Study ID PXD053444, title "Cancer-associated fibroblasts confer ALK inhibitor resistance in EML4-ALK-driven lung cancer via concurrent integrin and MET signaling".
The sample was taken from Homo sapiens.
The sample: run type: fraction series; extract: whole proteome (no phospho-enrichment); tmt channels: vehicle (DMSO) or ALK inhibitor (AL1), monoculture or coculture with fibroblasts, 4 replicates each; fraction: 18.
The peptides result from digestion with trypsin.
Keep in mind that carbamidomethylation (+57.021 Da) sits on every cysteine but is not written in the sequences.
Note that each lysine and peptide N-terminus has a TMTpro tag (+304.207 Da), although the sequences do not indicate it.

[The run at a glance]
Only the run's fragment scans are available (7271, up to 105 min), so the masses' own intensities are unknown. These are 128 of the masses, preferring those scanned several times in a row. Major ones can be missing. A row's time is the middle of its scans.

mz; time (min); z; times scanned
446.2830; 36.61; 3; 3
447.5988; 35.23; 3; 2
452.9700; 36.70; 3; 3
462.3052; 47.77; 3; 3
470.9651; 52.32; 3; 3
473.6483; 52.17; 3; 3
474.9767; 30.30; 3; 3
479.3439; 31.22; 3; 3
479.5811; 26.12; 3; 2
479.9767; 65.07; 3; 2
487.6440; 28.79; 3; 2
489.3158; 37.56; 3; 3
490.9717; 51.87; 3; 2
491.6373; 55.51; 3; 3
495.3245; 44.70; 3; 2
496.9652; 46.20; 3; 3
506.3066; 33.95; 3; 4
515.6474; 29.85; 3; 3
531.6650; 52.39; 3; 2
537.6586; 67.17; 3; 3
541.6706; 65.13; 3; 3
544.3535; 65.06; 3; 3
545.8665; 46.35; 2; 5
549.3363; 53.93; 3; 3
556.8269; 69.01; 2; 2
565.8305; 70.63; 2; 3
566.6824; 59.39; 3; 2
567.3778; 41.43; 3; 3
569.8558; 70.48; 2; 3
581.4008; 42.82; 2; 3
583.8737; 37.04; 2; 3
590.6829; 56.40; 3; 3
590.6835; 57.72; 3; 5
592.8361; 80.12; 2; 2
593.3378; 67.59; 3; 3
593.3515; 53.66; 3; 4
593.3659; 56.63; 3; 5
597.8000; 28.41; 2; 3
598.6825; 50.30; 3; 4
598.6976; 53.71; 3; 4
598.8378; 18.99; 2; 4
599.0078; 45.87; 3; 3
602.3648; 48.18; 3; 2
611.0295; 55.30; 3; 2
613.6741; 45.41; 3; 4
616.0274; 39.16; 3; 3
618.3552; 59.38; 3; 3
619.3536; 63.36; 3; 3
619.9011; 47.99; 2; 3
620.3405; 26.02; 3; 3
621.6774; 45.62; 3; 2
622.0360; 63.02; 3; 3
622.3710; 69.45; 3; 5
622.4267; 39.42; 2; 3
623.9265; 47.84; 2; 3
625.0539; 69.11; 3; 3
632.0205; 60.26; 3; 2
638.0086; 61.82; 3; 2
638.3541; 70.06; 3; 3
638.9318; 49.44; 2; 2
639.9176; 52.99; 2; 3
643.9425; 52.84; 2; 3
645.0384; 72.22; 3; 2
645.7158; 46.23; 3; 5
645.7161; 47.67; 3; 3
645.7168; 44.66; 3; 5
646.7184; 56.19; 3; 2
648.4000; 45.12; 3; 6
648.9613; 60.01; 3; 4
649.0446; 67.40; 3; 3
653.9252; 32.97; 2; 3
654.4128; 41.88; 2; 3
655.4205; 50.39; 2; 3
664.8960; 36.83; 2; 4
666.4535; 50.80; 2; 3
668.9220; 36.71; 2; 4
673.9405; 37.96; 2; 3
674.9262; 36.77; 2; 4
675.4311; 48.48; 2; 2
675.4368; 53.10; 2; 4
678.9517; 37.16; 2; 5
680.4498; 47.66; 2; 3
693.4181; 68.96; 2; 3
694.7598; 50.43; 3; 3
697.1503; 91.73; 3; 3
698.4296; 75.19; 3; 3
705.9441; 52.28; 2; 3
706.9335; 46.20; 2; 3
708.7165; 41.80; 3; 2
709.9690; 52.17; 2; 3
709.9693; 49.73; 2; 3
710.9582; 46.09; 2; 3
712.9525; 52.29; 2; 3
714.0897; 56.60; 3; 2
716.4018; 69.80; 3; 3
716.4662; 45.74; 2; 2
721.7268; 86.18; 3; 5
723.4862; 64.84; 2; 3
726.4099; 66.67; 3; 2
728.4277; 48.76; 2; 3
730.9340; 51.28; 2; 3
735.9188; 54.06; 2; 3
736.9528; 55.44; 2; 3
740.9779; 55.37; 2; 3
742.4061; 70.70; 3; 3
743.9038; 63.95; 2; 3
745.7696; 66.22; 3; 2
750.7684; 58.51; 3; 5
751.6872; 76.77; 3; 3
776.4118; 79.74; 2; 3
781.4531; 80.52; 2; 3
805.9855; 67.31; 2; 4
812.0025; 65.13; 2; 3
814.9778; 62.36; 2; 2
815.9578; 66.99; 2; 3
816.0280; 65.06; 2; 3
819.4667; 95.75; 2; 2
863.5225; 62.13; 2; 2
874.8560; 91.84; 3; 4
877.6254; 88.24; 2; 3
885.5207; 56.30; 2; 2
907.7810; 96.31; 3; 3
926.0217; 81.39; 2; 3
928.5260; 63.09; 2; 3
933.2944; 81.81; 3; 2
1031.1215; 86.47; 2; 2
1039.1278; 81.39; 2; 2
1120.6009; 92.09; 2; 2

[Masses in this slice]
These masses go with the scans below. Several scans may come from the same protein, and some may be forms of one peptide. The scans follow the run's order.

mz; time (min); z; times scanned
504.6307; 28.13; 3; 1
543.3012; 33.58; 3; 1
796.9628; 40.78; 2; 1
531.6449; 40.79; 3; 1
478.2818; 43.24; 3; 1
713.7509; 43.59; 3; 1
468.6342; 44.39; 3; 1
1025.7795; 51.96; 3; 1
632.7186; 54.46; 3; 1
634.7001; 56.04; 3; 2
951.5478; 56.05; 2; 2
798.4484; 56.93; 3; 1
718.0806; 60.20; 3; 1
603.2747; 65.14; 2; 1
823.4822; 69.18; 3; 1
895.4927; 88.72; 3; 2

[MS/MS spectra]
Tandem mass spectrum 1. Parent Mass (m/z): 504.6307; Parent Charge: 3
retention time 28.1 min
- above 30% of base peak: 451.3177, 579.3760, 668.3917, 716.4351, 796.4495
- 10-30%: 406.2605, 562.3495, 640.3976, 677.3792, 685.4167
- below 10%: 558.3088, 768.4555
Likeliest peptide: TVYQHQK
Confidence: secure, 99%
Source protein: Alpha-S2-casein (CSN1S2, P02663, Bos taurus), a common contaminant
What each peak is:
- 451.3177: y1+ +K
- 579.3760: y2+ +Q
- 716.4351: y3+ +H
- 406.2605: b1+ +T
- 668.3917: b3+ +VY
- 796.4495: b4+ +Q
- 562.3495: y2-NH3+
- 640.3976: a3+
- 768.4555: a4+

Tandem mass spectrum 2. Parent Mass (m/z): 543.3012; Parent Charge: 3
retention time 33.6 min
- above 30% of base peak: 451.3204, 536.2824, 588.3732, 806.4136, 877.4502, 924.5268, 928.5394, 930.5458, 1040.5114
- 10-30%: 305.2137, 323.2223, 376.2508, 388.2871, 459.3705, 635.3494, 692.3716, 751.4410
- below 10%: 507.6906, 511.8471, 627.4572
Likeliest peptide: ACVGNAYHK
Confidence: secure, 99%
Source protein: Nuclear pore complex protein Nup50 (NUP50, Q9UKX7)
What each peak is:
- 451.3204: y1+ +K
- 588.3732: y2+ +H
- 751.4410: y3+ +Y
- 376.2508: b1+ +A
- 536.2824: b2+ +C
- 635.3494: b3+ +V
- 692.3716: b4+ +G
- 806.4136: b5+ +N
- 877.4502: b6+ +A
- 1040.5114: b7+ +Y
- 305.2137: tag ion

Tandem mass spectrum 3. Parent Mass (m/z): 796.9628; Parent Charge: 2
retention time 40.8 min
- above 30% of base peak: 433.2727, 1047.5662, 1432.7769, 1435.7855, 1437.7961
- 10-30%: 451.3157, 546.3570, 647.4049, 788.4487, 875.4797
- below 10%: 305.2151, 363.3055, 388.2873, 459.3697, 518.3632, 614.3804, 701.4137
Likeliest peptide: QITASSSYK
Confidence: secure, 99%
Source protein: Lactadherin (MFGE8, Q08431)
What each peak is:
- 451.3157: y1+ +K
- 614.3804: y2+ +Y
- 701.4137: y3+ +S
- 788.4487: y4+ +S
- 875.4797: y5+ +S
- 1047.5662: y7+ +TA
- 433.2727: b1+ +Q
- 546.3570: b2+ +I
- 647.4049: b3+ +T
- 518.3632: a2+
- 305.2151: tag ion

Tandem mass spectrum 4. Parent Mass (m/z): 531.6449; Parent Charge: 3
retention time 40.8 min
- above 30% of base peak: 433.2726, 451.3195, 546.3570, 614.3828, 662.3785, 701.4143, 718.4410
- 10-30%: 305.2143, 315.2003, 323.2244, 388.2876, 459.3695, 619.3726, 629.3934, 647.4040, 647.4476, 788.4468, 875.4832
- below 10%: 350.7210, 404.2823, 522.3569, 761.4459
The same neutral mass as scan 3, at another charge and at about the same time. Recurring here: that scan's b1+, b2+, b3+, y1+, y2+, y3+, y4+ and y5+.
Likeliest peptide: QITASSSYK
Confidence: secure, 99%
Source protein: Lactadherin (MFGE8, Q08431)
What each peak is:
- 451.3195: y1+ +K
- 614.3828: y2+ +Y
- 701.4143: y3+ +S
- 788.4468: y4+ +S
- 875.4832: y5+ +S
- 433.2726: b1+ +Q
- 546.3570: b2+ +I
- 647.4040: b3+ +T
- 718.4410: b4+ +A
- 629.3934: b3-H2O+
- 305.2143: tag ion

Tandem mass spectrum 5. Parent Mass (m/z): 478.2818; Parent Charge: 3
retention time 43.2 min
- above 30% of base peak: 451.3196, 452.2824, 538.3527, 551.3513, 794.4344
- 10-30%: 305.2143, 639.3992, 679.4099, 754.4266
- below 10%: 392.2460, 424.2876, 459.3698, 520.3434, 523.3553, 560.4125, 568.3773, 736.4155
Likeliest peptide: FVQDTSK
Confidence: secure, 99%
Source protein: Tensin-3 (TNS3, Q68CZ2) (or a close relative)
What each peak is:
- 451.3196: y1+ +K
- 538.3527: y2+ +S
- 639.3992: y3+ +T
- 754.4266: y4+ +D
- 452.2824: b1+ +F
- 551.3513: b2+ +V
- 679.4099: b3+ +Q
- 794.4344: b4+ +D
- 520.3434: y2-H2O+
- 736.4155: y4-H2O+
- 424.2876: a1+
- 523.3553: a2+
- 305.2143: tag ion

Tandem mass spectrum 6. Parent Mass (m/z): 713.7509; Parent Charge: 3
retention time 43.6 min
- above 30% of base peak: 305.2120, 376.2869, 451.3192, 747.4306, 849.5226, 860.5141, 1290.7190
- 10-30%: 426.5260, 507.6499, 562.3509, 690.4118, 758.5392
Likeliest peptide: VSAQGITLTDNQRK
Confidence: probable, 90%
Source protein: Tensin-3 (TNS3, Q68CZ2) (or a close relative)
What each peak is:
- 451.3192: y1+ +K
- 849.5226: y4+ +NQR
- 562.3509: b3+ +VSA
- 690.4118: b4+ +Q
- 747.4306: b5+ +G
- 860.5141: b6+ +I
- 1290.7190: b10+
- 376.2869: a1+
- 305.2120: tag ion

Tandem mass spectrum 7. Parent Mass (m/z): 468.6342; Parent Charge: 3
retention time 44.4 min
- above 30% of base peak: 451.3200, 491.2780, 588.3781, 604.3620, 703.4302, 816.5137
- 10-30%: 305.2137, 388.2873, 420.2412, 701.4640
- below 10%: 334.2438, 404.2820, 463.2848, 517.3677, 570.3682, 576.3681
Likeliest peptide: DALVLHK
Confidence: secure, 99%
Source protein: Protein polybromo-1 (PBRM1, Q86U86)
What each peak is:
- 451.3200: y1+ +K
- 588.3781: y2+ +H
- 701.4640: y3+ +L
- 420.2412: b1+ +D
- 491.2780: b2+ +A
- 604.3620: b3+ +L
- 703.4302: b4+ +V
- 816.5137: b5+ +L
- 570.3682: y2-H2O+
- 463.2848: a2+
- 576.3681: a3+
- 305.2137: tag ion

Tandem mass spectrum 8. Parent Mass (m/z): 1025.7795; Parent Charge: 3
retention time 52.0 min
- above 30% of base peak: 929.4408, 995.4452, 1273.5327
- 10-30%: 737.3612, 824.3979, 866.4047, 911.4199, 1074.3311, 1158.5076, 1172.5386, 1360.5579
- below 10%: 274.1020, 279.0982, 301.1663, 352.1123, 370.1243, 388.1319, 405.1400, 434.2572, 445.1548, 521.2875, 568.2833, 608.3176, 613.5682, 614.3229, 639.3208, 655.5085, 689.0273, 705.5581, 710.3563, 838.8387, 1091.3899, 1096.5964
Likeliest peptide: ESSEEEYDSGVEEEGWPRQADAANS
Confidence: probable, 90%
Source protein: ATP-dependent clpX-like chaperone, mitochondrial (CLPX, O76031)
What each peak is:
- 929.4408: y9+
- 1172.5386: y11+ +GW
- 434.2572: b1+ +E
- 521.2875: b2+ +S
- 608.3176: b3+ +S
- 737.3612: b4+ +E
- 866.4047: b5+ +E
- 995.4452: b6+ +E
- 1158.5076: b7+ +Y
- 1273.5327: b8+ +D
- 1360.5579: b9+ +S
- 274.1020: y3-NH3+
- 279.0982: YD internal
- 370.1243: EEE-H2O internal
- 388.1319: EEE internal
- 445.1548: EEEG internal
- 568.2833: PRQAD internal
- 639.3208: PRQADA internal

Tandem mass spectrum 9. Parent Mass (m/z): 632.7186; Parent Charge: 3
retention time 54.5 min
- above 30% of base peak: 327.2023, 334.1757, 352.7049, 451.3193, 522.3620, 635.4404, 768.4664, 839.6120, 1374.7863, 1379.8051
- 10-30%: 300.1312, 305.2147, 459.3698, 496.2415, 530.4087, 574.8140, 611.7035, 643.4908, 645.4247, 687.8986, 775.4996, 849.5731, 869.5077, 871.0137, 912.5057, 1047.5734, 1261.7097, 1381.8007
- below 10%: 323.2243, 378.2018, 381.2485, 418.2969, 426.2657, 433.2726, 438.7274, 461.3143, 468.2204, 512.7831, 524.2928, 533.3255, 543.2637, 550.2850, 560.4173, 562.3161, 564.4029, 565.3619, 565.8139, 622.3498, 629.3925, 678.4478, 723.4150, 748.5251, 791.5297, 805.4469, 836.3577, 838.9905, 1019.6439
Likeliest peptide: RNTELETLLAK
Confidence: secure, 98%
Source protein: E3 ubiquitin-protein ligase Midline-1 (MID1, O15344)
What each peak is:
- 451.3193: y1+ +K
- 522.3620: y2+ +A
- 635.4404: y3+ +L
- 748.5251: y4+ +L
- 849.5731: y5+ +T
- 461.3143: b1+ +R
- 805.4469: b4+ +NTE
- 1047.5734: b6+ +LE
- 524.2928: b6++
- 574.8140: b7++ +T
- 1261.7097: b8+ +L
- 1374.7863: b9+ +L
- 687.8986: b9++
- 723.4150: b10++ +A
- 565.8139: b7-H2O++
- 622.3498: b8-H2O++
- 305.2147: tag ion

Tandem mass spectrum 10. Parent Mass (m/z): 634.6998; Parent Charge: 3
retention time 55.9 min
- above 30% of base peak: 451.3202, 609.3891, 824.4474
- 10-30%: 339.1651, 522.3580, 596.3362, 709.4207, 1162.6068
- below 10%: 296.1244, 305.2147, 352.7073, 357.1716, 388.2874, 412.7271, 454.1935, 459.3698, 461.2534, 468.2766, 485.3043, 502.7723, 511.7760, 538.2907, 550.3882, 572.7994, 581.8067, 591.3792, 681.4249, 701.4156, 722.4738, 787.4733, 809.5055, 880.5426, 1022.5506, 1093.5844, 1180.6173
Likeliest peptide: YQLDPTASISAK
Confidence: secure, 99%
Source protein: Non-selective voltage-gated ion channel VDAC2 (VDAC2, P45880)
What each peak is:
- 451.3202: y1+ +K
- 522.3580: y2+ +A
- 609.3891: y3+ +S
- 722.4738: y4+ +I
- 809.5055: y5+ +S
- 880.5426: y6+ +A
- 468.2766: b1+ +Y
- 596.3362: b2+ +Q
- 709.4207: b3+ +L
- 824.4474: b4+ +D
- 1022.5506: b6+ +PT
- 1093.5844: b7+ +A
- 1180.6173: b8+ +S
- 591.3792: y3-H2O+
- 1162.6068: b8-H2O+
- 681.4249: a3+
- 305.2147: tag ion

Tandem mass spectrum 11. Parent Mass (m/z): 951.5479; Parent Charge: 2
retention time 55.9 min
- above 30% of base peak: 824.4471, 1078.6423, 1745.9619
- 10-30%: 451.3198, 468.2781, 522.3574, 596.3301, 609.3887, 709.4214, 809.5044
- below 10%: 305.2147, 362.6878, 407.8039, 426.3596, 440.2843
Same neutral mass as scan 10, at another charge and at about the same time. Shared peaks include scan 10's b1+, b2+, b3+, b4+, y1+, y2+, y3+ and y5+.
Likeliest peptide: YQLDPTASISAK
Confidence: secure, 99%
Source protein: Non-selective voltage-gated ion channel VDAC2 (VDAC2, P45880)
What each peak is:
- 451.3198: y1+ +K
- 522.3574: y2+ +A
- 609.3887: y3+ +S
- 809.5044: y5+ +SI
- 1078.6423: y8+ +PTA
- 468.2781: b1+ +Y
- 596.3301: b2+ +Q
- 709.4214: b3+ +L
- 824.4471: b4+ +D
- 440.2843: a1+
- 305.2147: tag ion

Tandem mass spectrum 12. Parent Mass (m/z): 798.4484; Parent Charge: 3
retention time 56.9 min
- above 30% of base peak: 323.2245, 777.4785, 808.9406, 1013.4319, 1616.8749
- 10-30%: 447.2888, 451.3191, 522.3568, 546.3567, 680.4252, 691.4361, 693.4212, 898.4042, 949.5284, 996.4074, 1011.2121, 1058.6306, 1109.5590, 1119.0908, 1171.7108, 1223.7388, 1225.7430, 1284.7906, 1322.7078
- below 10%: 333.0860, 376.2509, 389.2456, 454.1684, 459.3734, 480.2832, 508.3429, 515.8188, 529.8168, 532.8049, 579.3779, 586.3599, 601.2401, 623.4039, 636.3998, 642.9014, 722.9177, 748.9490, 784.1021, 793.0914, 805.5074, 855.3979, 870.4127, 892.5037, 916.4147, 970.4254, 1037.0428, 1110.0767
Likeliest peptide: VRGDINVLLCGDPGTAK
Confidence: probable, 90%
Source protein: DNA replication licensing factor MCM2 (MCM2, P49736)
What each peak is:
- 451.3191: y1+ +K
- 522.3568: y2+ +A
- 623.4039: y3+ +T
- 680.4252: y4+ +G
- 777.4785: y5+ +P
- 389.2456: y5++
- 892.5037: y6+ +D
- 949.5284: y7+ +G
- 1109.5590: y8+ +C
- 480.2832: b6++
- 1058.6306: b7+ +V
- 529.8168: b7++
- 1171.7108: b8+ +L
- 586.3599: b8++
- 1284.7906: b9+ +L
- 642.9014: b9++
- 722.9177: b10++ +C
- 1616.8749: b12+ +GD
- 808.9406: b12++
- 333.0860: CGD internal

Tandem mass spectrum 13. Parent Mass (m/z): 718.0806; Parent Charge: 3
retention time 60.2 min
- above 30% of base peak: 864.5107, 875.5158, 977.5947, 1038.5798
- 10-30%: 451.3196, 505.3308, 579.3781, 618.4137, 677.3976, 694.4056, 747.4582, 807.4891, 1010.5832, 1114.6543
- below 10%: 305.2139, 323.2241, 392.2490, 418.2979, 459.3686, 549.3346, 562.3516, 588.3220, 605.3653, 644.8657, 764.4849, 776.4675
Likeliest peptide: SLLEQYHLGLDQK
Confidence: secure, 99%
Source protein: Beta-glucuronidase (GUSB, P08236)
What each peak is:
- 451.3196: y1+ +K
- 579.3781: y2+ +Q
- 694.4056: y3+ +D
- 807.4891: y4+ +L
- 864.5107: y5+ +G
- 977.5947: y6+ +L
- 1114.6543: y7+ +H
- 392.2490: b1+ +S
- 505.3308: b2+ +L
- 618.4137: b3+ +L
- 747.4582: b4+ +E
- 875.5158: b5+ +Q
- 1038.5798: b6+ +Y
- 588.3220: b7++ +H
- 644.8657: b8++ +L
- 562.3516: y2-NH3+
- 1010.5832: a6+
- 305.2139: tag ion

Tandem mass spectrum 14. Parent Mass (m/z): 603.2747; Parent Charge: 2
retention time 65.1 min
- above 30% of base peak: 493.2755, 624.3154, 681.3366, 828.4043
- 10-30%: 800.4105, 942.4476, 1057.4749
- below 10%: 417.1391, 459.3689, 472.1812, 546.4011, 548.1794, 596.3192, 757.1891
Likeliest peptide: GMMGFNNM
Confidence: secure, 99%
Source protein: Signal recognition particle subunit SRP54 (SRP54, P61011)
What each peak is:
- 493.2755: b2+ +GM
- 624.3154: b3+ +M
- 681.3366: b4+ +G
- 828.4043: b5+ +F
- 942.4476: b6+ +N
- 596.3192: a3+
- 800.4105: a5+

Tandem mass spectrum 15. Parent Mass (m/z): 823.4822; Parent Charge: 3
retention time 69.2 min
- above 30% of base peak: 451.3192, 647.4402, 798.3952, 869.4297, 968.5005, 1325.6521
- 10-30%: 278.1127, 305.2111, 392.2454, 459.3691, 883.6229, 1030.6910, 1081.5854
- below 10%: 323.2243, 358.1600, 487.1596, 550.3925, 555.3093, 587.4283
Likeliest peptide: SYQDAVLEDIFKK
Confidence: secure, 99%
Source protein: Peptidyl-prolyl cis-trans isomerase FKBP7 (FKBP7, Q9Y680)
What each peak is:
- 451.3192: y1+ +K
- 883.6229: y2+ +K
- 1030.6910: y3+ +F
- 392.2454: b1+ +S
- 555.3093: b2+ +Y
- 798.3952: b4+ +QD
- 869.4297: b5+ +A
- 968.5005: b6+ +V
- 1081.5854: b7+ +L
- 1325.6521: b9+ +ED
- 358.1600: LED internal

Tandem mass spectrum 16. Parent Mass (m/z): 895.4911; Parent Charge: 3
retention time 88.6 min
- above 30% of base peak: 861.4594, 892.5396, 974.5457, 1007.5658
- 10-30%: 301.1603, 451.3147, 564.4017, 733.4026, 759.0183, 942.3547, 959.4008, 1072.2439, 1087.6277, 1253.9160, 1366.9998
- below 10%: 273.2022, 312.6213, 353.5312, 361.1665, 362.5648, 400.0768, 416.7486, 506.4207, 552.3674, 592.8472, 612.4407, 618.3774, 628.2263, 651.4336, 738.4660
Likeliest peptide: AELDQLLSGFGLEDPGSSLK
Confidence: secure, 99%
Source protein: Tensin-3 (TNS3, Q68CZ2)
What each peak is:
- 451.3147: y1+ +K
- 564.4017: y2+ +L
- 651.4336: y3+ +S
- 738.4660: y4+ +S
- 892.5396: y6+ +PG
- 1007.5658: y7+ +D
- 618.3774: b3+ +AEL
- 733.4026: b4+ +D
- 861.4594: b5+ +Q
- 974.5457: b6+ +L
- 1087.6277: b7+ +L

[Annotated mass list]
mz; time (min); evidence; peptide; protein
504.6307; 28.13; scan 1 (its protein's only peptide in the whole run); TVYQHQK; CSN1S2 of Bos taurus, a contaminant (rests on one peptide)
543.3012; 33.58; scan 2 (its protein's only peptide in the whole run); ACVGNAYHK; NUP50 (rests on one peptide)
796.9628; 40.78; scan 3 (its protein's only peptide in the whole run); QITASSSYK; MFGE8 (rests on one peptide)
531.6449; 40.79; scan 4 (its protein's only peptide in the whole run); QITASSSYK; MFGE8 (rests on one peptide)
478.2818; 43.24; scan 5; FVQDTSK; TNS3 (or a close relative)
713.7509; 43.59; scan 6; VSAQGITLTDNQRK; TNS3 (or a close relative)
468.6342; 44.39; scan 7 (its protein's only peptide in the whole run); DALVLHK; PBRM1 (rests on one peptide)
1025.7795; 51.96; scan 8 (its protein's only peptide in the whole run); ESSEEEYDSGVEEEGWPRQADAANS; CLPX (rests on one peptide)
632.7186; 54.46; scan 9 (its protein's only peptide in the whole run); RNTELETLLAK; MID1 (rests on one peptide)
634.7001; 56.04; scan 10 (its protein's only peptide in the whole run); YQLDPTASISAK; VDAC2 (rests on one peptide)
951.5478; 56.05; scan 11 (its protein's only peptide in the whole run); YQLDPTASISAK; VDAC2 (rests on one peptide)
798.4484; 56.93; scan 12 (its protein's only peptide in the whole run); VRGDINVLLCGDPGTAK; MCM2 (rests on one peptide)
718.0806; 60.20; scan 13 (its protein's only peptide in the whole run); SLLEQYHLGLDQK; GUSB (rests on one peptide)
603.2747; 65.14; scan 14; GMMGFNNM; SRP54
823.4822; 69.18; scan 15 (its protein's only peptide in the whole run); SYQDAVLEDIFKK; FKBP7 (rests on one peptide)
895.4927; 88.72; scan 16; AELDQLLSGFGLEDPGSSLK; TNS3

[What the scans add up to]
- Scans 5, 6 and 16: 3 peptides of Tensin-3 (TNS3, Q68CZ2). These scans cover residues 423-442, 1164-1170 and 1353-1366 of its 1445 residues. 2 of the peptides could also come from a close relative.